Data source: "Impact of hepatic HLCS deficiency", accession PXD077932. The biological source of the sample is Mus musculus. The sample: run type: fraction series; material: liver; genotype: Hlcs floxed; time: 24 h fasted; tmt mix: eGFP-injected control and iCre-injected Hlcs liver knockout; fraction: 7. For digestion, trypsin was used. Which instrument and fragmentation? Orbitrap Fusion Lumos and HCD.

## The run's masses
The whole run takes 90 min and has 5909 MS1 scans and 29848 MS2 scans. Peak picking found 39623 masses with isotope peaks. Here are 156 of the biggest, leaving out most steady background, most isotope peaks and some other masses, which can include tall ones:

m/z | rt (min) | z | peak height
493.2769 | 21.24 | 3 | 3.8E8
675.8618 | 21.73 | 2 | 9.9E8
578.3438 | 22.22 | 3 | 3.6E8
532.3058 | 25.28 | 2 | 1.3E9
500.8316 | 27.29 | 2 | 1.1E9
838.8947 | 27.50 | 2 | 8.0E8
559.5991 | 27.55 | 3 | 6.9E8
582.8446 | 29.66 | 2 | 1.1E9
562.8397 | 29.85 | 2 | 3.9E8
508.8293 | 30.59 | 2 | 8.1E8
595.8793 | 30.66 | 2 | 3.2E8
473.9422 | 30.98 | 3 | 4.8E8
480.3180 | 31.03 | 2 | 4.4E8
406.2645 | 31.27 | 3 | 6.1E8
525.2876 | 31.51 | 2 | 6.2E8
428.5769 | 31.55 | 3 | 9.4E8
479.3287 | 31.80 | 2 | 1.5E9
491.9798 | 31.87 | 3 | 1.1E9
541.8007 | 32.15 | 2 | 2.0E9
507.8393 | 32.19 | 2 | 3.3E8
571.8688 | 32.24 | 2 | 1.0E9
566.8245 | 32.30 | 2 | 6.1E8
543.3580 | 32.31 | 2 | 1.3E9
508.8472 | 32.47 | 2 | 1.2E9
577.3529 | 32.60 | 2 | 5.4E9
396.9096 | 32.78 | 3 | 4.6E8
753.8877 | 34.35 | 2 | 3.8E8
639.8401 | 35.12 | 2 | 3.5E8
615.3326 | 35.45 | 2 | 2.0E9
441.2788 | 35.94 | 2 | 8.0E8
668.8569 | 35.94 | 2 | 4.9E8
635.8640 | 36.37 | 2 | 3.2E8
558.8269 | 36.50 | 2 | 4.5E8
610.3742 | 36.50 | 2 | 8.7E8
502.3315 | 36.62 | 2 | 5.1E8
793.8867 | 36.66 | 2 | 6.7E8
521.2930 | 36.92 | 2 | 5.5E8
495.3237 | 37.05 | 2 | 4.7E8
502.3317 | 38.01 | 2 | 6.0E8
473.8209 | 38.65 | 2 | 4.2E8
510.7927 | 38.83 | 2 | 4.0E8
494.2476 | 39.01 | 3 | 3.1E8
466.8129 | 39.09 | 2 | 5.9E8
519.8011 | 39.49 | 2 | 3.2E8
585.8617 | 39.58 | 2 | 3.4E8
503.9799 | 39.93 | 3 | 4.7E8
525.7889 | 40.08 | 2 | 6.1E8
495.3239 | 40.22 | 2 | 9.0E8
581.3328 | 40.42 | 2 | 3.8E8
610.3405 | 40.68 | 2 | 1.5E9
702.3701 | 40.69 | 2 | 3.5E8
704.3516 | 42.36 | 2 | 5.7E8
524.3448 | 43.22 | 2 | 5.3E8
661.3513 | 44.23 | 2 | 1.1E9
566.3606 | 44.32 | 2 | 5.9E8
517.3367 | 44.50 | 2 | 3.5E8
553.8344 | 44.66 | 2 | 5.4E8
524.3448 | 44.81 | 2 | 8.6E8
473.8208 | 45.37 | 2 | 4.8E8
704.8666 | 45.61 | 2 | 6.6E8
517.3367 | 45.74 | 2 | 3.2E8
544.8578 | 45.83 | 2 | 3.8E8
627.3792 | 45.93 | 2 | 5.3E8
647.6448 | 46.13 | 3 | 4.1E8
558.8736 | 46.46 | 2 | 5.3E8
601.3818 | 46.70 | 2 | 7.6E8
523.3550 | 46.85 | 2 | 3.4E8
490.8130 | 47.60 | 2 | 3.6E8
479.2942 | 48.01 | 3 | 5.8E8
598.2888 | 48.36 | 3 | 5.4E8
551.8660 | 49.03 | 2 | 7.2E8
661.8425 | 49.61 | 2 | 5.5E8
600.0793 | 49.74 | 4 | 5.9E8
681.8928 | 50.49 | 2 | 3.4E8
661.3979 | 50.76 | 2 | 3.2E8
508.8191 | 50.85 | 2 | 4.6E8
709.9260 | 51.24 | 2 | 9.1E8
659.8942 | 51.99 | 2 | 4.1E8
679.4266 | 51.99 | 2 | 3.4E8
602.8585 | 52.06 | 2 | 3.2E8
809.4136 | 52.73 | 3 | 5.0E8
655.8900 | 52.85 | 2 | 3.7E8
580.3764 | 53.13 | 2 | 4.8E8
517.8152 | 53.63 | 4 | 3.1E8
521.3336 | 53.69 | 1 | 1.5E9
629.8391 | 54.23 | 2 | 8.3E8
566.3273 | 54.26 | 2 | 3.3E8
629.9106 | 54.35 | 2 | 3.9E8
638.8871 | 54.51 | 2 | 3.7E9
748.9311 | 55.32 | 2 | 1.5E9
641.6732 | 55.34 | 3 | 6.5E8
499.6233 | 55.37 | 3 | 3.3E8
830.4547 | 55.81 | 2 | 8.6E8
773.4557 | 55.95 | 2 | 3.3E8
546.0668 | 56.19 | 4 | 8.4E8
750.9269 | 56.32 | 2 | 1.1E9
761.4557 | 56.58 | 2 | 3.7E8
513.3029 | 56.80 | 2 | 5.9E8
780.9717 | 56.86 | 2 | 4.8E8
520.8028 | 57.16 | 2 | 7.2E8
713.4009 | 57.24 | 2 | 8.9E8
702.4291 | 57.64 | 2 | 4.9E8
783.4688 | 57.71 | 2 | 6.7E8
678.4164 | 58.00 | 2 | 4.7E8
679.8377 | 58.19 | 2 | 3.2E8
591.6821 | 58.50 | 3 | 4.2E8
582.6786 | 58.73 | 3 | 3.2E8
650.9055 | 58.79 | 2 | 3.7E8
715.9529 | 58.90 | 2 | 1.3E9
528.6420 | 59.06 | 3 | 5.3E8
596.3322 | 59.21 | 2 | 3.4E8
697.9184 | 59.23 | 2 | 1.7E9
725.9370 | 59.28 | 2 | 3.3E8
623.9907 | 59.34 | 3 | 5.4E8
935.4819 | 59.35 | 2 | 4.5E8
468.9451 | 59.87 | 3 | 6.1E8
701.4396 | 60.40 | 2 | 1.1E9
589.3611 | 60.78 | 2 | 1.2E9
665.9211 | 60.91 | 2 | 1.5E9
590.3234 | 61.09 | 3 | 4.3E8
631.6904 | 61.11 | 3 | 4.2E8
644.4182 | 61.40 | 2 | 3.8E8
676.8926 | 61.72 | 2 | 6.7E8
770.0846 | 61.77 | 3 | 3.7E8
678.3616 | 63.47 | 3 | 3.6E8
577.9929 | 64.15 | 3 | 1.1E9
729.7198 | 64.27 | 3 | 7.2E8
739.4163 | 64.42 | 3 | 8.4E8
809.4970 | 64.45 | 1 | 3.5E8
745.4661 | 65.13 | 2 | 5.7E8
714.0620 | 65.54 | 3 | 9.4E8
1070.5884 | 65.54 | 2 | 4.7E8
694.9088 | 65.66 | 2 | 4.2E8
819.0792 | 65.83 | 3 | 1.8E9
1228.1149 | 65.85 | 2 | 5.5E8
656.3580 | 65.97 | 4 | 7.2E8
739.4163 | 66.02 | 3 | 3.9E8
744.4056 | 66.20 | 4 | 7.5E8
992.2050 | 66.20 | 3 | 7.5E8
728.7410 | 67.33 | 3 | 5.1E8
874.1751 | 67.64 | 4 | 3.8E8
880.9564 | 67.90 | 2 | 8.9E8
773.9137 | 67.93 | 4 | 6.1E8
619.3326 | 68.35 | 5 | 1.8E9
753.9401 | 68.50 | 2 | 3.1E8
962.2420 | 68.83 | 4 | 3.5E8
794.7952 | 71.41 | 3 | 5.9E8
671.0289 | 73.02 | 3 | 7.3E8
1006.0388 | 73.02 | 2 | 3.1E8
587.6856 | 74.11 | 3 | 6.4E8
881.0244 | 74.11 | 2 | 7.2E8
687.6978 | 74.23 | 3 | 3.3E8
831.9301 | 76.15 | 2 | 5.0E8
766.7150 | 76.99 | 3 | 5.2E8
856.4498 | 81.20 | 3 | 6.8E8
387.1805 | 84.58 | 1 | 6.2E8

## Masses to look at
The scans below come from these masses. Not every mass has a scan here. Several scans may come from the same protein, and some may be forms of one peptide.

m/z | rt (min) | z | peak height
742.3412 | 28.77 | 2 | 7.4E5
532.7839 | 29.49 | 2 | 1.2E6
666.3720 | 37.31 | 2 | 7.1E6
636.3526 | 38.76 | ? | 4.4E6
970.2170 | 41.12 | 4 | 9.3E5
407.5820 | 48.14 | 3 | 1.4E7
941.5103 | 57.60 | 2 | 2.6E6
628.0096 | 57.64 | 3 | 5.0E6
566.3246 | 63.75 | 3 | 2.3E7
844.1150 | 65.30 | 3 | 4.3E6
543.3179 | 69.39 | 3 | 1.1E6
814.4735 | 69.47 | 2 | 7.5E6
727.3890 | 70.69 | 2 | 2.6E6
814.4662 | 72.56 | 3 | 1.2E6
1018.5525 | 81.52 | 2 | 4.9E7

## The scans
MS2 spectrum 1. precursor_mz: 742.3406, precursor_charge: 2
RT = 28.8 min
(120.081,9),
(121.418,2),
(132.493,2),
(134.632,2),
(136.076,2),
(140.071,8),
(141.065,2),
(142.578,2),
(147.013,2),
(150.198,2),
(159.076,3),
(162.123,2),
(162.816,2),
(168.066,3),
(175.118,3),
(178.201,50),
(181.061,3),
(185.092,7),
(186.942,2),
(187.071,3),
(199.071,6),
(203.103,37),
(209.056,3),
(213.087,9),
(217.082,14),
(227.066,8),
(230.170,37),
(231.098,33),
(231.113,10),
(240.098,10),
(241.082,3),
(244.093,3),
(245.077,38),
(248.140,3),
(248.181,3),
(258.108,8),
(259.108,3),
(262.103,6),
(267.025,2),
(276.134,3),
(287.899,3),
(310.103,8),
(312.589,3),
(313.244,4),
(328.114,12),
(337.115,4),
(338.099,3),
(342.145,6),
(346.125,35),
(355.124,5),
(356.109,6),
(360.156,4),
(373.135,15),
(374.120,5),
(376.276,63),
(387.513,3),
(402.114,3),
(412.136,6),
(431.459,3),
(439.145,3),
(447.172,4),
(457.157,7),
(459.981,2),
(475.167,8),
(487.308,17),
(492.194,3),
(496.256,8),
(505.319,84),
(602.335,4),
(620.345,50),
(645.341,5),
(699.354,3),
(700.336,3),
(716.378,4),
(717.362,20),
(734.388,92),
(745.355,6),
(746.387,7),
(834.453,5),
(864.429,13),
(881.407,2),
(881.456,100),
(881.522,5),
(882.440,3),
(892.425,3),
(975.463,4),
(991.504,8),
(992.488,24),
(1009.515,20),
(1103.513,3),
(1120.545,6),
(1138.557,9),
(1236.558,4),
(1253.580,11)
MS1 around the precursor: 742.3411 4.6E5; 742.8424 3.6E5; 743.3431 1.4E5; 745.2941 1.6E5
Match: TEDEQFNDEK(tmt)
Reliability: 0.99
Source protein: Calcium-binding protein 39 (Cab39, Q06138)
Marked peaks: y1 +K(tmt) (376.276) | y2 +E (505.319) | y3 +D (620.345) | y4 +N (734.388) | y5 +F (881.456) | y6 +Q (1009.515) | y7 +E (1138.557) | y8 +D (1253.580) | b2 +TE (231.098) | b3 +D (346.125) | b4 +E (475.167) | y2-H2O (487.308) | y3-H2O (602.335) | y4-H2O (716.378) | y4-NH3 (717.362) | y5-NH3 (864.429) | y6-H2O (991.504) | y6-NH3 (992.488) | y6-H2O++ (496.256) | y7-H2O (1120.545) | y8-NH3 (1236.558) | b2-H2O (213.087) | b3-H2O (328.114) | b4-H2O (457.157) | a2 (203.103) | a4 (447.172) | internal ED-CO (217.082) | internal ED-H2O (227.066) | internal EQ-H2O (240.098) | internal ED (245.077) | internal QF-CO (248.140) | internal EQ (258.108) | internal QF (276.134) | internal DEQ-H2O (355.124) | internal EDE-H2O (356.109) | internal DEQ (373.135) | internal EDE (374.120) | imm(F) (120.081) | whole tag (230.170)

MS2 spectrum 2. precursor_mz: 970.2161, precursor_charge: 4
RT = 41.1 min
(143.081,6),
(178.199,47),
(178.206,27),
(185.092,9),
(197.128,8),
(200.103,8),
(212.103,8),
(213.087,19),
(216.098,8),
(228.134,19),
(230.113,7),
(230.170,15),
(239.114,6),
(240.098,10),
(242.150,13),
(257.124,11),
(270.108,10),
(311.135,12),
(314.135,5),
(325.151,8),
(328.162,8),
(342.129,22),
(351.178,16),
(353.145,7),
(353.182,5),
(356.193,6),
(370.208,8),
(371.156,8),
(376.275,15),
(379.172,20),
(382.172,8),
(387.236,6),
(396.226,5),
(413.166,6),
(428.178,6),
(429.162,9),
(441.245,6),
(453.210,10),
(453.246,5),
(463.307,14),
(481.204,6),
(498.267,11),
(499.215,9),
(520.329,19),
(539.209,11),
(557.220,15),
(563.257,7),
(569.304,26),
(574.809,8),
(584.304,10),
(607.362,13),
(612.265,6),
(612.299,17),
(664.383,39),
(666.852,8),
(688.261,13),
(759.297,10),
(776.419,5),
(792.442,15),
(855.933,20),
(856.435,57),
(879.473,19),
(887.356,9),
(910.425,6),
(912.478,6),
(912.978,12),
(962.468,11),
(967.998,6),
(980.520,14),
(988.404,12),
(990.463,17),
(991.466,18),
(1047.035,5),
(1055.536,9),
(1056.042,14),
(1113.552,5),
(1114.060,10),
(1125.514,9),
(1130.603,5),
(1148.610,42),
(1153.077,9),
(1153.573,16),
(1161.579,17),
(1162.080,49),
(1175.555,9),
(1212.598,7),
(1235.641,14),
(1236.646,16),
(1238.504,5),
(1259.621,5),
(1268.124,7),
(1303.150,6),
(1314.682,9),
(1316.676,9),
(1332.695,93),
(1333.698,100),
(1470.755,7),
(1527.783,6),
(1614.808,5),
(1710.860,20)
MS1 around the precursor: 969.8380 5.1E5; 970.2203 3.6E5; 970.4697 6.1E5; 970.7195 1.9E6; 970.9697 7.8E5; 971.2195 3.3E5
Match: AAVQQAPDESQMAQTPDGTQLPSGHPSPATSQGSGSK(tmt)
Reliability: 0.99
Source protein: 5-aminolevulinate synthase, non-specific, mitochondrial (Alas1, Q8VC19)
Marked peaks: y1 +K(tmt) (376.275) | y2 +S (463.307) | y3 +G (520.329) | y4 +S (607.362) | y5 +G (664.383) | y6 +Q (792.442) | y7 +S (879.473) | y8 +T (980.520) | y10 +PA (1148.610) | y10++ (574.809) | y11 +S (1235.641) | y12 +P (1332.695) | y12++ (666.852) | y16 (1710.860) | y16++ (855.933) | y17++ +L (912.478) | y20++ +GTQ (1055.536) | y22++ +PD (1161.579) | b2 +AA (143.081) | b3 +V (242.150) | b4 +Q (370.208) | b5 +Q (498.267) | b6 +A (569.304) | b9 +PDE (910.425) | b11 +SQ (1125.514) | y10-H2O (1130.603) | y12-H2O (1314.682) | y18-NH3++ (967.998) | y20-NH3++ (1047.035) | b4-NH3 (353.182) | internal PDG (270.108) | internal TPD (314.135) | internal QQA (328.162) | internal PDE (342.129) | internal VQQ (356.193) | internal TPDG (371.156) | internal PSGH (379.172) | internal APDE (413.166) | internal PDES (429.162) | internal PDGTQ (499.215) | internal PDESQ (557.220) | internal PSGHPS (563.257) | internal PDGTQL (612.299) | internal PDESQM (688.261) | whole tag (230.170) | y17++ isotope (912.978) | y20++ isotope (1056.042) | y11 isotope (1236.646) | y12 isotope (1333.698)

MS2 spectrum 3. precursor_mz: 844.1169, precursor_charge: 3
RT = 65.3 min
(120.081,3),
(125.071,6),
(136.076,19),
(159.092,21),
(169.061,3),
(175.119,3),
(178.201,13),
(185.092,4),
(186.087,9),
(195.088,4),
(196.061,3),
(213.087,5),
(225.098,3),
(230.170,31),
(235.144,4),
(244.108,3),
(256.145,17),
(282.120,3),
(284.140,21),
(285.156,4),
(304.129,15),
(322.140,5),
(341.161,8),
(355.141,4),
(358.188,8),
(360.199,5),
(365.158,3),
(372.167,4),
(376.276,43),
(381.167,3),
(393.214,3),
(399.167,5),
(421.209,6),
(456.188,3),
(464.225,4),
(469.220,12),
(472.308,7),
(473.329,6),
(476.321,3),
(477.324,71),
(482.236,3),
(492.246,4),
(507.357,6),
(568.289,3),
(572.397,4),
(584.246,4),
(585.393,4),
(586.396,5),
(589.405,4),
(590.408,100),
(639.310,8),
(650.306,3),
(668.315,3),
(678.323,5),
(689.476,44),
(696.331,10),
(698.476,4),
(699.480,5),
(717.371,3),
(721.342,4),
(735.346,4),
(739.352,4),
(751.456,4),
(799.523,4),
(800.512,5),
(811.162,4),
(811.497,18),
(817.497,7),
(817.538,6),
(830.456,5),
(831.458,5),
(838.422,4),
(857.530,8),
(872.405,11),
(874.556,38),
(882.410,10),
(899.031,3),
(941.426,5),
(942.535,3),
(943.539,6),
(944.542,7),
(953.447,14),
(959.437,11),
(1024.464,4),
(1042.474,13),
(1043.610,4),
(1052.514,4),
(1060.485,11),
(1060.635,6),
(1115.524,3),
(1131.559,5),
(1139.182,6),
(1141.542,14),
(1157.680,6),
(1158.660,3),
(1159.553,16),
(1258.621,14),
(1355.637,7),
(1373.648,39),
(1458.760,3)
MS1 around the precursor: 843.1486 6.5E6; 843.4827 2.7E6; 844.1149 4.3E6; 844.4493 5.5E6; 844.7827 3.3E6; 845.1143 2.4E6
Match: ASYVAWGHSTVVDPWGQVLTK(tmt)
Reliability: 0.99
Source protein: Omega-amidase NIT2 (Nit2, Q9JHW2)
Marked peaks: y1 +K(tmt) (376.276) | y2 +T (477.324) | y3 +L (590.408) | y4 +V (689.476) | y5 +Q (817.538) | y6 +G (874.556) | y7 +W (1060.635) | y8 +P (1157.680) | b3 +ASY (322.140) | b4 +V (421.209) | b5 +A (492.246) | b6 +W (678.323) | b7 +G (735.346) | b8 +H (872.405) | b9 +S (959.437) | b10 +T (1060.485) | b11 +V (1159.553) | b12 +V (1258.621) | b13 +D (1373.648) | y3-H2O (572.397) | y5-H2O (799.523) | y5-NH3 (800.512) | y6-NH3 (857.530) | y7-NH3 (1043.610) | b3-H2O (304.129) | b9-H2O (941.426) | b10-H2O (1042.474) | b11-H2O (1141.542) | b13-H2O (1355.637) | a4 (393.214) | a11 (1131.559) | internal DP-CO (185.092) | internal GQ (186.087) | internal GH (195.088) | internal DP (213.087) | internal HS (225.098) | internal WG (244.108) | internal PW-CO (256.145) | internal GHS (282.120) | internal PW (284.140) | internal GQV (285.156) | internal PWG (341.161) | internal WGQ (372.167) | internal WGH (381.167) | internal DPW (399.167) | internal DPWG (456.188) | internal PWGQ (469.220) | internal PWGQV (568.289) | imm(Y) (136.076) | imm(W) (159.092) | whole tag (230.170)

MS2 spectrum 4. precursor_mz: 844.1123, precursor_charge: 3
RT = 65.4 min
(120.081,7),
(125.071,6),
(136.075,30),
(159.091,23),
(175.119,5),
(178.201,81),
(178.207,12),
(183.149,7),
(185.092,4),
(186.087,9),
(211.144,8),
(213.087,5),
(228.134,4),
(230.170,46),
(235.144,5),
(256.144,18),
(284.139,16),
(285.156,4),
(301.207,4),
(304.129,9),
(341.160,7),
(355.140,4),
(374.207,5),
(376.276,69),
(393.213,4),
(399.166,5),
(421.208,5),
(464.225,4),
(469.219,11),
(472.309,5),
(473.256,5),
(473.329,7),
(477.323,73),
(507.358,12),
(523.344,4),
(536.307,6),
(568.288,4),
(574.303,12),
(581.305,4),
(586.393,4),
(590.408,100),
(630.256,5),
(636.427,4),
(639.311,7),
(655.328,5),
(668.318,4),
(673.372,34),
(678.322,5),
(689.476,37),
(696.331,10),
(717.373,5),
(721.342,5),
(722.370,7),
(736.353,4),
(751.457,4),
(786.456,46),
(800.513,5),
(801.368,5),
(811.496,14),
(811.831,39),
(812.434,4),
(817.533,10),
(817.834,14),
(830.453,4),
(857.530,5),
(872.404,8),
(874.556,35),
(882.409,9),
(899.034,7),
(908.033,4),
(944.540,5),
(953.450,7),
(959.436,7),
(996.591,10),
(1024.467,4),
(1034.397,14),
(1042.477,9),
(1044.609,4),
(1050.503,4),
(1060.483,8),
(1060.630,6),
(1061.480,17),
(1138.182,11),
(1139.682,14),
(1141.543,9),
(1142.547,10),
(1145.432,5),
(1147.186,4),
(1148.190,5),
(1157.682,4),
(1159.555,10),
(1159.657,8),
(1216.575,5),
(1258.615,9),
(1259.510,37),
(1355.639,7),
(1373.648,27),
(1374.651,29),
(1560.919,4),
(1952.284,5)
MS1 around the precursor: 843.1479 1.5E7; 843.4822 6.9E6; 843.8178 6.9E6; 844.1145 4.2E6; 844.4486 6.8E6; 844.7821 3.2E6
Same precursor as scan 3 and at about the same time. Recurring here: that scan's y1, y2, y3, y4, y5, y6, y7 and y8.
Match: ASYVAWGHSTVVDPWGQVLTK(tmt)
Reliability: 0.99
Source protein: Omega-amidase NIT2 (Nit2, Q9JHW2)
Marked peaks: y1 +K(tmt) (376.276) | y2 +T (477.323) | y3 +L (590.408) | y4 +V (689.476) | y5 +Q (817.533) | y6 +G (874.556) | y7 +W (1060.630) | y8 +P (1157.682) | y12++ (786.456) | b4 (421.208) | b6 +AW (678.322) | b8 +GH (872.404) | b9 +S (959.436) | b10 +T (1060.483) | b11 +V (1159.555) | b12 +V (1258.615) | b13 +D (1373.648) | y5-NH3 (800.513) | y6-NH3 (857.530) | y8-H2O (1139.682) | b3-H2O (304.129) | b10-H2O (1042.477) | b11-H2O (1141.543) | b13-H2O (1355.639) | a4 (393.213) | internal DP-CO (185.092) | internal GQ (186.087) | internal DP (213.087) | internal QV (228.134) | internal PW-CO (256.144) | internal PW (284.139) | internal GQV (285.156) | internal PWG (341.160) | internal DPW (399.166) | internal PWGQ (469.219) | internal PWGQV (568.288) | imm(Y) (136.075) | imm(W) (159.091) | whole tag (230.170) | b11-H2O isotope (1142.547) | b13 isotope (1374.651)

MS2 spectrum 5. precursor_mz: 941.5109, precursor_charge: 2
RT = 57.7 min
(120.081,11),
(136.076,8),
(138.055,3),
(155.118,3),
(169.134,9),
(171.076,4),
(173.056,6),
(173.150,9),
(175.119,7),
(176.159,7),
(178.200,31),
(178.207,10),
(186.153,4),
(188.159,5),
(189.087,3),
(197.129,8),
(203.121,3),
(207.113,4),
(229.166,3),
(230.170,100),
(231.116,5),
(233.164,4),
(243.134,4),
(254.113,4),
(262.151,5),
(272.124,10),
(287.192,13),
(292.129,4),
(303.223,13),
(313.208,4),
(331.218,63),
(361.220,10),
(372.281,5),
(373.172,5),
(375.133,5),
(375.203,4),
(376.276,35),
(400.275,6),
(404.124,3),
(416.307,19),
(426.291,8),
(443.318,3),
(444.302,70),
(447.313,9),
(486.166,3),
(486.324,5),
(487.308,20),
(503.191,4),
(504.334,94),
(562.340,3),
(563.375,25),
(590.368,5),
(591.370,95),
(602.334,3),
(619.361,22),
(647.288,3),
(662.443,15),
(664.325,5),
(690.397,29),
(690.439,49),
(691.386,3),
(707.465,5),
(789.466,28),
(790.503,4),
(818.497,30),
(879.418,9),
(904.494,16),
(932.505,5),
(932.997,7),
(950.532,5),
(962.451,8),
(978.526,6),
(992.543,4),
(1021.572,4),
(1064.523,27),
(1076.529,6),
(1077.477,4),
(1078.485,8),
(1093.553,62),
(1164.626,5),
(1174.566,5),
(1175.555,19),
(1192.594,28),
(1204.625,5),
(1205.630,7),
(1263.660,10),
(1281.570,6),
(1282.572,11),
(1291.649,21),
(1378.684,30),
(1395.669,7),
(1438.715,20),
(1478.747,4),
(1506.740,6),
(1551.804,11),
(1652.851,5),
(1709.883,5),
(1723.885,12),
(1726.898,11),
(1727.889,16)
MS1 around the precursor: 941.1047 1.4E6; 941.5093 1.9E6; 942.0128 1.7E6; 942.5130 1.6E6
Match: (tmt)-TLFVQC(cam)DVADQK(tmt)
Reliability: 0.99
Source protein: 15-hydroxyprostaglandin dehydrogenase [NAD(+)] (Hpgd, Q8VCC1)
Marked peaks: y1 +K(tmt) (376.276) | y2 +Q (504.334) | y3 +D (619.361) | y4 +A (690.397) | y5 +V (789.466) | y6 +D (904.494) | y7 +C(cam) (1064.523) | y9 +VQ (1291.649) | y10 +F (1438.715) | y11 +L (1551.804) | b1 +(tmt)-T (331.218) | b2 +L (444.302) | b3 +F (591.370) | b4 +V (690.439) | b5 +Q (818.497) | b6 +C(cam) (978.526) | b7 +D (1093.553) | b9 +VA (1263.660) | b10 +D (1378.684) | b11 +Q (1506.740) | y2-H2O (486.324) | y2-NH3 (487.308) | y3-NH3 (602.334) | y8-H2O (1174.566) | y8-NH3 (1175.555) | b2-H2O (426.291) | b7-NH3 (1076.529) | a1 (303.223) | a2 (416.307) | a3 (563.375) | a4 (662.443) | a5 (790.503) | a6 (950.532) | a11 (1478.747) | prec-H2O++ (932.505) | prec-NH3++ (932.997) | internal C(cam)DV (375.133) | internal FVQ (375.203) | internal QC(cam)D (404.124) | internal VQC(cam)D (503.191) | imm(F) (120.081) | whole tag (230.170)

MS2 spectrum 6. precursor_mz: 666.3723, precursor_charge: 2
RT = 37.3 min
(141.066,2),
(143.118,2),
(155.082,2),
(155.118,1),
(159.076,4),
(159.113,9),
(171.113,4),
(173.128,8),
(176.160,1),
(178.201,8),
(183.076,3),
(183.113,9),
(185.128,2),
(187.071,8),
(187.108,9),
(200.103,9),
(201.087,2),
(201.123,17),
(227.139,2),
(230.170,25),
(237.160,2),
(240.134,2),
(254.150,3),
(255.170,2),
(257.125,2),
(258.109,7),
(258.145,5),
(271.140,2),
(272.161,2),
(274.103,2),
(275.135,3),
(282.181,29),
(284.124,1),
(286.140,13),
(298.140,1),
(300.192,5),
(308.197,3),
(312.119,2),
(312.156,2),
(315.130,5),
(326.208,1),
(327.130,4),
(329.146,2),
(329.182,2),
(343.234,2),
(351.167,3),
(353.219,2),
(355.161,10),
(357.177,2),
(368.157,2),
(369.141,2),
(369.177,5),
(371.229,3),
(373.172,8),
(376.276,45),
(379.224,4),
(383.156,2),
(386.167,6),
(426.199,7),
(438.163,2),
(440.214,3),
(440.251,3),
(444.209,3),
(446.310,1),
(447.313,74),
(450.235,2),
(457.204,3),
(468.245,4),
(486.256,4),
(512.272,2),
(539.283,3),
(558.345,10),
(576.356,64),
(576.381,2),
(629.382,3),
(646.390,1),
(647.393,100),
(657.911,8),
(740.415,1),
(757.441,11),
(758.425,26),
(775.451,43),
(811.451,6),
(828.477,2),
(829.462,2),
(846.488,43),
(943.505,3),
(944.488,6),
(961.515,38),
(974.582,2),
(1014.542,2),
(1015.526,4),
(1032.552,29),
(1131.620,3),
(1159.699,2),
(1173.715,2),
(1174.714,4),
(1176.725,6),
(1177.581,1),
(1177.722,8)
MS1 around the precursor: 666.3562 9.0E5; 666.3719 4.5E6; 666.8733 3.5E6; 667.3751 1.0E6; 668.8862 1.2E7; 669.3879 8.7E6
Match: LSVADAQAEAK(tmt)
Reliability: 0.99
Source protein: Stalled ribosome sensor GCN1 (Gcn1, E9PVA8)
Marked peaks: y1 +K(tmt) (376.276) | y2 +A (447.313) | y3 +E (576.356) | y4 +A (647.393) | y5 +Q (775.451) | y6 +A (846.488) | y7 +D (961.515) | y8 +A (1032.552) | y9 +V (1131.620) | b2 +LS (201.123) | b3 +V (300.192) | b4 +A (371.229) | b5 +D (486.256) | y3-H2O (558.345) | y4-H2O (629.382) | y5-H2O (757.441) | y5-NH3 (758.425) | y5-H2O++ (379.224) | y6-H2O (828.477) | y6-NH3 (829.462) | y7-H2O (943.505) | y7-NH3 (944.488) | y8-H2O (1014.542) | y8-NH3 (1015.526) | b2-H2O (183.113) | b3-H2O (282.181) | b4-H2O (353.219) | b5-H2O (468.245) | b6-H2O (539.283) | a2 (173.128) | a4 (343.234) | internal VA-CO (143.118) | internal AD-CO (159.076) | internal SV-CO (159.113) | internal VA (171.113) | internal AE-H2O (183.076) | internal AD (187.071) | internal SV (187.108) | internal AQ (200.103) | internal AE (201.087) | internal SVA-H2O (240.134) | internal ADA (258.109) | internal SVA (258.145) | internal AQA (271.140) | internal VAD (286.140) | internal DAQ (315.130) | internal QAE (329.146) | internal VADA (357.177) | internal SVAD (373.172) | internal ADAQ (386.167) | whole tag (230.170)

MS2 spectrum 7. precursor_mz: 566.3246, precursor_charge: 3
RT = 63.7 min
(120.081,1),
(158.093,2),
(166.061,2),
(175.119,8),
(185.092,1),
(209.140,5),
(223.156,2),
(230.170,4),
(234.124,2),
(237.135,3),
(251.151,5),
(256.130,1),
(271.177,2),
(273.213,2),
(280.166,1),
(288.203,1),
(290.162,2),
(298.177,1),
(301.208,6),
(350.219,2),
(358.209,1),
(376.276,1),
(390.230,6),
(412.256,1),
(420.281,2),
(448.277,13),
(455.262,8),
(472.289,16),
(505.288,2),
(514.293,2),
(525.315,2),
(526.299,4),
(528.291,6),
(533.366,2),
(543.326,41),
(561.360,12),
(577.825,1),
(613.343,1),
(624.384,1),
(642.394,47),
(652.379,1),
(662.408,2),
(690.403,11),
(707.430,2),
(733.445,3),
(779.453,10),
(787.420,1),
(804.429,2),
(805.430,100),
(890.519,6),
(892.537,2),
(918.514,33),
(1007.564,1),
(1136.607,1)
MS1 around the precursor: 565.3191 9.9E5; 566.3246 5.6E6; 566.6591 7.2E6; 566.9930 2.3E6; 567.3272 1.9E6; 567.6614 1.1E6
Match: (tmt)-AFLEDLHVAPSLR
Reliability: 0.99
Source protein: Indoleamine 2,3-dioxygenase 2 (Ido2, Q8R0V5)
Marked peaks: y1 +R (175.119) | y2 +L (288.203) | y4 +PS (472.289) | y5 +A (543.326) | y6 +V (642.394) | y7 +H (779.453) | y7++ (390.230) | y8 +L (892.537) | y9 +D (1007.564) | y10 +E (1136.607) | b1 +(tmt)-A (301.208) | b2 +F (448.277) | b3 +L (561.360) | b4 +E (690.403) | b5 +D (805.430) | b6 +L (918.514) | b7++ +H (528.291) | b8++ +V (577.825) | b9++ +A (613.343) | y1-NH3 (158.093) | y2-NH3 (271.177) | y3-NH3 (358.209) | y4-NH3 (455.262) | y5-H2O (525.315) | y5-NH3 (526.299) | y6-H2O (624.384) | b5-H2O (787.420) | a1 (273.213) | a2 (420.281) | a3 (533.366) | a4 (662.408) | a6 (890.519) | internal PS (185.092) | internal HV-CO (209.140) | internal LH-CO (223.156) | internal HV (237.135) | internal LH (251.151) | internal APS (256.130) | internal PSL-H2O (280.166) | internal PSL (298.177) | internal LHV (350.219) | imm(F) (120.081) | whole tag (230.170)

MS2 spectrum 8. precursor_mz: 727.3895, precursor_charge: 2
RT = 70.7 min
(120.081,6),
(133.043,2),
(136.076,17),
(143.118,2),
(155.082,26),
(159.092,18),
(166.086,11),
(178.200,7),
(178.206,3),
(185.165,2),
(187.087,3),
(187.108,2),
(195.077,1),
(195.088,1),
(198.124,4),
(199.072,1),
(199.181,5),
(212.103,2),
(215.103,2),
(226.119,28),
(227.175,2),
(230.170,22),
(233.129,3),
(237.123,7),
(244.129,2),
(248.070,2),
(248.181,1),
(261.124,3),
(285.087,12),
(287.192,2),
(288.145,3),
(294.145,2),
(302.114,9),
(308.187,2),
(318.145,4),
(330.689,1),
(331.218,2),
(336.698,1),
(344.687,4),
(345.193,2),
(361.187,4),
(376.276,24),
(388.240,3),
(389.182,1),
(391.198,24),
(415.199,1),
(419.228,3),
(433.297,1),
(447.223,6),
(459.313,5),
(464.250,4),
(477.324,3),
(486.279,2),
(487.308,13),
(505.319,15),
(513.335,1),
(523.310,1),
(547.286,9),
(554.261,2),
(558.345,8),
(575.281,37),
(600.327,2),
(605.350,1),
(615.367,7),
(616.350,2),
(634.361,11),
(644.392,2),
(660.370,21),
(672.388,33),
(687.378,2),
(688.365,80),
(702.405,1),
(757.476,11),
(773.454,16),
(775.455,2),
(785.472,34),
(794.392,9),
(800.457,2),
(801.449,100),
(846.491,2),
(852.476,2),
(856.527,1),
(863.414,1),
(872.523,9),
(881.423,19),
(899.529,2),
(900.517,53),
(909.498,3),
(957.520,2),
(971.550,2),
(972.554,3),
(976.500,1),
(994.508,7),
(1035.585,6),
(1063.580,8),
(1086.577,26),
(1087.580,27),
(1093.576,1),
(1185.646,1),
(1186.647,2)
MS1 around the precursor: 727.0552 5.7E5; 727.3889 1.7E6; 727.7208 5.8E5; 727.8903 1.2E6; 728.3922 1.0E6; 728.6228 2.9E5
Match: (tmt)-GC(cam)QLLVYPGAF
Reliability: 0.99
Source protein: Omega-amidase NIT2 (Nit2, Q9JHW2)
Marked peaks: y1 +F (166.086) | y2 +A (237.123) | y3 +G (294.145) | y4 +P (391.198) | y5 +Y (554.261) | b1 +(tmt)-G (287.192) | b2 +C(cam) (447.223) | b3 +Q (575.281) | b4 +L (688.365) | b5 +L (801.449) | b6 +V (900.517) | b7 +Y (1063.580) | a2 (419.228) | a3 (547.286) | a4 (660.370) | a5 (773.454) | a6 (872.523) | a7 (1035.585) | internal PG (155.082) | internal LL-CO (199.181) | internal PGA (226.119) | internal LL (227.175) | internal YP-CO (233.129) | internal YP (261.124) | internal YPG (318.145) | internal YPGA (389.182) | imm(F) (120.081) | imm(C(cam)) (133.043) | imm(Y) (136.076) | whole tag (230.170)

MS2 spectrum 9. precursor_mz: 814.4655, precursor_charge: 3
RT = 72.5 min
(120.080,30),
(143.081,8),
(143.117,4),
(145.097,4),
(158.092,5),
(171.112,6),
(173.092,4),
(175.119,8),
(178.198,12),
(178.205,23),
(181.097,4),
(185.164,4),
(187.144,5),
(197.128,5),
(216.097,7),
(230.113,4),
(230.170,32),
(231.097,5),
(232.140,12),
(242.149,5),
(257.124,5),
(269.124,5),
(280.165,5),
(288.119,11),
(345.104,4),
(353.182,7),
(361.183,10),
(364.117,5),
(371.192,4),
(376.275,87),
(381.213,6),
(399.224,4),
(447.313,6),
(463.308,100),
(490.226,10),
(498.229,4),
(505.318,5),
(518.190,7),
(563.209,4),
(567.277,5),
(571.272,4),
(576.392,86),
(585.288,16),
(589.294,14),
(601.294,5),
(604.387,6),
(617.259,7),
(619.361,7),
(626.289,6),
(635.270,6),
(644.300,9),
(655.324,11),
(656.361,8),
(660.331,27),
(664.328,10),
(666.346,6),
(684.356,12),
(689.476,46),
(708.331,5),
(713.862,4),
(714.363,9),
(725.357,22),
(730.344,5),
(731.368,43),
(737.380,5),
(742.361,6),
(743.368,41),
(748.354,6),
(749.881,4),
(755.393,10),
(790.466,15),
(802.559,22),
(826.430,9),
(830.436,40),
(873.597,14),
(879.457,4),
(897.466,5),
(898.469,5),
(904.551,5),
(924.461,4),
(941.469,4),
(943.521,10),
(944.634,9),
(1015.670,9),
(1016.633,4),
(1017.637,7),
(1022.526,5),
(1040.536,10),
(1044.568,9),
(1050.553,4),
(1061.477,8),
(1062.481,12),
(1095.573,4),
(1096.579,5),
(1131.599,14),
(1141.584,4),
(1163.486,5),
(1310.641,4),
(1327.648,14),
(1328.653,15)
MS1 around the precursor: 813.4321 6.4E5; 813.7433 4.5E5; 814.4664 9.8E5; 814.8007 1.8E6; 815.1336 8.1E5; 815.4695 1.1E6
Match: AASQGTQVPTVTEGVAAALLLSK(tmt)
Reliability: 0.99
Source protein: Stalled ribosome sensor GCN1 (Gcn1, E9PVA8)
Marked peaks: y1 +K(tmt) (376.275) | y2 +S (463.308) | y3 +L (576.392) | y4 +L (689.476) | y5 +L (802.559) | y6 +A (873.597) | y7 +A (944.634) | y8 +A (1015.670) | b2 +AA (143.081) | b3 +S (230.113) | b7 (644.300) | b8 +V (743.368) | b10 +PT (941.469) | b11 +V (1040.536) | b12 +T (1141.584) | b14 +EG (1327.648) | b6-H2O (498.229) | b7-H2O (626.289) | b8-H2O (725.357) | b11-H2O (1022.526) | internal VA-CO (143.117) | internal VA (171.112) | internal VP (197.128) | internal SQ (216.097) | internal TE (231.097) | internal VAA (242.149) | internal TEG (288.119) | internal PTVT (399.224) | internal PTVTEG (585.288) | whole tag (230.170) | b14 isotope (1328.653)

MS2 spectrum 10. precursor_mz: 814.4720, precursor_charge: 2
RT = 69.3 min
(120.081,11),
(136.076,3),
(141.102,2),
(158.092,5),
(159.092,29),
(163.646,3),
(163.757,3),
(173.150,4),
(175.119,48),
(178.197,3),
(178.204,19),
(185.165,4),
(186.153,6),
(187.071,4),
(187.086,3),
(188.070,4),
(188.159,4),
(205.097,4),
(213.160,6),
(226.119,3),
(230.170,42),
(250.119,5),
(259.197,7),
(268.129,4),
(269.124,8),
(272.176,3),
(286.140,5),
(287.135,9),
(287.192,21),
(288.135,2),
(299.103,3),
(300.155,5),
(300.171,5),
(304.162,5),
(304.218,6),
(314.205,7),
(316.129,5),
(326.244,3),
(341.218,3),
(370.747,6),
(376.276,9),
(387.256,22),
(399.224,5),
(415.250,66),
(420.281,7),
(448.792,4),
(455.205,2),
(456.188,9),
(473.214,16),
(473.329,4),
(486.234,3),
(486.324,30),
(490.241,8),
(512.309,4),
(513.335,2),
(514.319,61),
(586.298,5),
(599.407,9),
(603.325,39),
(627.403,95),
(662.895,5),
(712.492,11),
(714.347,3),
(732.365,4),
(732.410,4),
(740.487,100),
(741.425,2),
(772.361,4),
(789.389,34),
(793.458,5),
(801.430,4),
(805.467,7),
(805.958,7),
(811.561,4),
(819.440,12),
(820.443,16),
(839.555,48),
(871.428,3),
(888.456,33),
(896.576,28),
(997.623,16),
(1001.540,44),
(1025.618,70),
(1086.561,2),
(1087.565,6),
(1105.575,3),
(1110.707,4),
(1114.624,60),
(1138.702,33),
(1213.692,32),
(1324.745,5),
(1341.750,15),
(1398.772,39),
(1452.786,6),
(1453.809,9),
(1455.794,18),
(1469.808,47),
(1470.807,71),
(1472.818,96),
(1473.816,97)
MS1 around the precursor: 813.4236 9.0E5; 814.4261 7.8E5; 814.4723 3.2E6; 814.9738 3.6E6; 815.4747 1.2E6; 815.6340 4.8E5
Match: (tmt)-GQVLLVGELWER
Reliability: 0.99
Source protein: Uncharacterized protein C2orf72 homolog (Q9CYS6)
Marked peaks: y1 +R (175.119) | y2 +E (304.162) | y3 +W (490.241) | y4 +L (603.325) | y5 +E (732.365) | y6 +G (789.389) | y7 +V (888.456) | y8 +L (1001.540) | y9 +L (1114.624) | y10 +V (1213.692) | y11 +Q (1341.750) | b1 +(tmt)-G (287.192) | b2 +Q (415.250) | b3 +V (514.319) | b4 +L (627.403) | b5 +L (740.487) | b6 +V (839.555) | b7 +G (896.576) | b8 +E (1025.618) | b9 +L (1138.702) | y1-NH3 (158.092) | y2-NH3 (287.135) | y3-NH3 (473.214) | y4-NH3 (586.298) | y6-NH3 (772.361) | y7-NH3 (871.428) | a1 (259.197) | a2 (387.256) | a3 (486.324) | a4 (599.407) | a5 (712.492) | a6 (811.561) | a8 (997.623) | a9 (1110.707) | prec-H2O++ (805.467) | prec-NH3++ (805.958) | internal VL-CO (185.165) | internal GE (187.071) | internal VL (213.160) | internal VGE-H2O (268.129) | internal LW-CO (272.176) | internal VGE (286.140) | internal WE-CO (288.135) | internal GEL (300.155) | internal LW (300.171) | internal WE (316.129) | internal VLL (326.244) | internal QVL (341.218) | internal LVGE (399.224) | internal GELW (486.234) | imm(W) (159.092) | whole tag (230.170)

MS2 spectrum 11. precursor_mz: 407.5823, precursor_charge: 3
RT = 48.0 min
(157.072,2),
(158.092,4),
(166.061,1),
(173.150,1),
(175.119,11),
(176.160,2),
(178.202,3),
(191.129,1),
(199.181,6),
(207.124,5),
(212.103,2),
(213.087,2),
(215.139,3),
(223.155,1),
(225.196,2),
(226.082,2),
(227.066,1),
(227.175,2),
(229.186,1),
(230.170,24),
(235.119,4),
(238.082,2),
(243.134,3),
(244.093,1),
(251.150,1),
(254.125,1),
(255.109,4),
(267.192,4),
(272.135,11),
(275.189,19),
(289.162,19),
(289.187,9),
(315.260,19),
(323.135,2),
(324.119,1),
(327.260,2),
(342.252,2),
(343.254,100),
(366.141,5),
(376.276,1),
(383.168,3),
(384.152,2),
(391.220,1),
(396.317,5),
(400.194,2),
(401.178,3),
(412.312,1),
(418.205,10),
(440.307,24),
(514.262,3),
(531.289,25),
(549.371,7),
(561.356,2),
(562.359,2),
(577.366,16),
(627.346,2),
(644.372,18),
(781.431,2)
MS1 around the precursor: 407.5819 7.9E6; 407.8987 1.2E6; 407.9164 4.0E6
Match: (tmt)-LPHLIENR
Reliability: 0.99
Source protein: Indoleamine 2,3-dioxygenase 2 (Ido2, Q8R0V5)
Marked peaks: y1 +R (175.119) | y2 +N (289.162) | y3 +E (418.205) | y4 +I (531.289) | y5 +L (644.372) | y6 +H (781.431) | y6++ (391.220) | b1 +(tmt)-L (343.254) | b2 +P (440.307) | b3 +H (577.366) | b3++ (289.187) | y1-NH3 (158.092) | y2-NH3 (272.135) | y3-H2O (400.194) | y3-NH3 (401.178) | y4-NH3 (514.262) | y5-NH3 (627.346) | a1 (315.260) | a2 (412.312) | a3 (549.371) | internal LI-CO (199.181) | internal PH-CO (207.124) | internal IE-CO (215.139) | internal HL-CO (223.155) | internal EN-H2O (226.082) | internal LI (227.175) | internal PH (235.119) | internal IE (243.134) | internal EN (244.093) | internal HL (251.150) | whole tag (230.170)

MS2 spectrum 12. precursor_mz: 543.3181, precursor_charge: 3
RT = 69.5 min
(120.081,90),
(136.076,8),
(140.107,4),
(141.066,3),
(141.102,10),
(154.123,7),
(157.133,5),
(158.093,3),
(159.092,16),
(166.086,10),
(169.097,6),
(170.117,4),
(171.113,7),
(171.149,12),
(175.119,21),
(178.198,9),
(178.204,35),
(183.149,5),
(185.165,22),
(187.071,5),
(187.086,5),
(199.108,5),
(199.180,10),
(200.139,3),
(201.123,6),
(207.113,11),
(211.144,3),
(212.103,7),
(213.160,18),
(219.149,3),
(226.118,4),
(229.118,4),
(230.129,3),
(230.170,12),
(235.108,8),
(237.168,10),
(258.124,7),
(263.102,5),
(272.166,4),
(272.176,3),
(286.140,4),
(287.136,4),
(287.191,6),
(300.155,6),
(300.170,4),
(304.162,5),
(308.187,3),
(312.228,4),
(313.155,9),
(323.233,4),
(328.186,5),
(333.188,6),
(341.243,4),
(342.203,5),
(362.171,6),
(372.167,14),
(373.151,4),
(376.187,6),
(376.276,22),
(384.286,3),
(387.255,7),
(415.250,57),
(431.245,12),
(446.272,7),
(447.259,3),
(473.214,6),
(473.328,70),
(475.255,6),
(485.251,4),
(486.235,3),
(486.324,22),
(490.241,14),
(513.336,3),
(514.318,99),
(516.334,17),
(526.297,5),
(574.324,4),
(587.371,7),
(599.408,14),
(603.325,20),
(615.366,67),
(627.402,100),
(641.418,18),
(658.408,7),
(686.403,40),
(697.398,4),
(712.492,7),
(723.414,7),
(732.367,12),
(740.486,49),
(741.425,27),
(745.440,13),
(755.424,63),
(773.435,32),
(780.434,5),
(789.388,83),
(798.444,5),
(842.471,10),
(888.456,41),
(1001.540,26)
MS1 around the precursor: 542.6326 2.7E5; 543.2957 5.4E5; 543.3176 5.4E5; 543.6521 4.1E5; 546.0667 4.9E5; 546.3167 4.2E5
Same neutral mass as scan 10, in a different charge state and at about the same time. Shared peaks include that scan's y1, y2, y3, y4, y5, y6, y7 and y8.
Match: (tmt)-GQVLLVGELWER
Reliability: 0.99
Source protein: Uncharacterized protein C2orf72 homolog (Q9CYS6)
Marked peaks: y1 +R (175.119) | y2 +E (304.162) | y3 +W (490.241) | y4 +L (603.325) | y5 +E (732.367) | y6 +G (789.388) | y7 +V (888.456) | y8 +L (1001.540) | b1 +(tmt)-G (287.191) | b2 +Q (415.250) | b3 +V (514.318) | b4 +L (627.402) | b5 +L (740.486) | y1-NH3 (158.093) | y2-NH3 (287.136) | y3-NH3 (473.214) | a2 (387.255) | a3 (486.324) | a4 (599.408) | a5 (712.492) | internal VGE (286.140) | internal GEL (300.155) | internal GELW (486.235) | imm(W) (159.092) | whole tag (230.170)

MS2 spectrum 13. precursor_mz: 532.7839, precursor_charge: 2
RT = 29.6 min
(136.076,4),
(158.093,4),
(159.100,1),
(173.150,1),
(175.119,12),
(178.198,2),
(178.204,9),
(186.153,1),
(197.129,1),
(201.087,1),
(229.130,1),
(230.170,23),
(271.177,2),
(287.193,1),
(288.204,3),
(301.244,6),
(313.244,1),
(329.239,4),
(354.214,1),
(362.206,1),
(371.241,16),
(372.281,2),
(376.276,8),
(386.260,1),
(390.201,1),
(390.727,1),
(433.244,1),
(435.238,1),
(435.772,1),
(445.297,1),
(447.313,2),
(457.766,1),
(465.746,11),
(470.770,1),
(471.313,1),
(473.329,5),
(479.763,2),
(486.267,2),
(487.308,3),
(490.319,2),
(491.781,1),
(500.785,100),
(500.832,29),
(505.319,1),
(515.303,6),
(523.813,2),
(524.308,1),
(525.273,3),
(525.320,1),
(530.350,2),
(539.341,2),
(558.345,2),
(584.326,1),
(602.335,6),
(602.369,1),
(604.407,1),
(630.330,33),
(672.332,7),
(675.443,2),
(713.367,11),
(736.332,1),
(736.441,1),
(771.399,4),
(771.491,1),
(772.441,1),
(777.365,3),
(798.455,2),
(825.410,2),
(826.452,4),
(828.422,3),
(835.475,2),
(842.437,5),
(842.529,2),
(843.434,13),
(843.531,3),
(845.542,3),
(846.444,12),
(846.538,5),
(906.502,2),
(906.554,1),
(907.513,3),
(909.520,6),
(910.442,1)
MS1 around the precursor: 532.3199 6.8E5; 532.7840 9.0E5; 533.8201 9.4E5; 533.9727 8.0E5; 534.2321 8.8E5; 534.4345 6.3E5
Match: (tmt)-VGEDM(ox)LR
Reliability: 0.99
Source protein: Protein transport protein Sec16B (Sec16b, Q91XT4)
Marked peaks: y1 +R (175.119) | y2 +L (288.204) | y3 +M(ox) (435.238) | y6 +GED (736.332) | b1 +(tmt)-V (329.239) | b2 +G (386.260) | b3 +E (515.303) | b4 +D (630.330) | b5 +M(ox) (777.365) | y1-NH3 (158.093) | y2-NH3 (271.177) | y3-CH4SO (371.241) | y4-CH4SO (486.267) | y6-CH4SO (672.332) | b5-CH4SO (713.367) | b6-CH4SO (826.452) | a1 (301.244) | a3 (487.308) | a4 (602.335) | prec-CH4SO++ (500.785) | whole tag (230.170)

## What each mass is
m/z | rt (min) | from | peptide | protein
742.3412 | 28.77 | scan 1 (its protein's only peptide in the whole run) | TEDEQFNDEK(tmt) | Cab39 (rests on one peptide)
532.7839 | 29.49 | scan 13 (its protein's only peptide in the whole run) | (tmt)-VGEDM(ox)LR | Sec16b (rests on one peptide)
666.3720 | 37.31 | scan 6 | LSVADAQAEAK(tmt) | Gcn1
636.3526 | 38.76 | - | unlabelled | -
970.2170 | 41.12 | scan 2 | AAVQQAPDESQMAQTPDGTQLPSGHPSPATSQGSGSK(tmt) | Alas1
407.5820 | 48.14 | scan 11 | (tmt)-LPHLIENR | Ido2
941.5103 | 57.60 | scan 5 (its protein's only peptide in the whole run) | (tmt)-TLFVQC(cam)DVADQK(tmt) | Hpgd (rests on one peptide)
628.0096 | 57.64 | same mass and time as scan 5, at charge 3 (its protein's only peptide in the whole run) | (tmt)-TLFVQC(cam)DVADQK(tmt) | Hpgd (rests on one peptide)
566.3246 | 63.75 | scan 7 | (tmt)-AFLEDLHVAPSLR | Ido2
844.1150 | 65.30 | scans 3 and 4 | ASYVAWGHSTVVDPWGQVLTK(tmt) | Nit2
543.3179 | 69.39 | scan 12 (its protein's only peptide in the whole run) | (tmt)-GQVLLVGELWER | Uncharacterized protein C2orf72 homolog (Q9CYS6) (rests on one peptide)
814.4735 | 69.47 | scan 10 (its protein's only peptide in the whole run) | (tmt)-GQVLLVGELWER | Uncharacterized protein C2orf72 homolog (Q9CYS6) (rests on one peptide)
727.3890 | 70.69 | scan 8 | (tmt)-GC(cam)QLLVYPGAF | Nit2
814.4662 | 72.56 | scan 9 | AASQGTQVPTVTEGVAAALLLSK(tmt) | Gcn1
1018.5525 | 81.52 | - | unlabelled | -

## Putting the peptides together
- Scans 3, 4 and 8: 2 peptides of Omega-amidase NIT2 (Nit2, Q9JHW2). These scans cover residues 169-179 and 214-234 of its 276 residues.
- Scans 6 and 9: 2 peptides of Stalled ribosome sensor GCN1 (Gcn1, E9PVA8). These scans cover residues 476-509 of its 2671 residues.
- Scans 7 and 11: 2 peptides of Indoleamine 2,3-dioxygenase 2 (Ido2, Q8R0V5). These scans cover residues 50-57 and 306-318 of its 405 residues.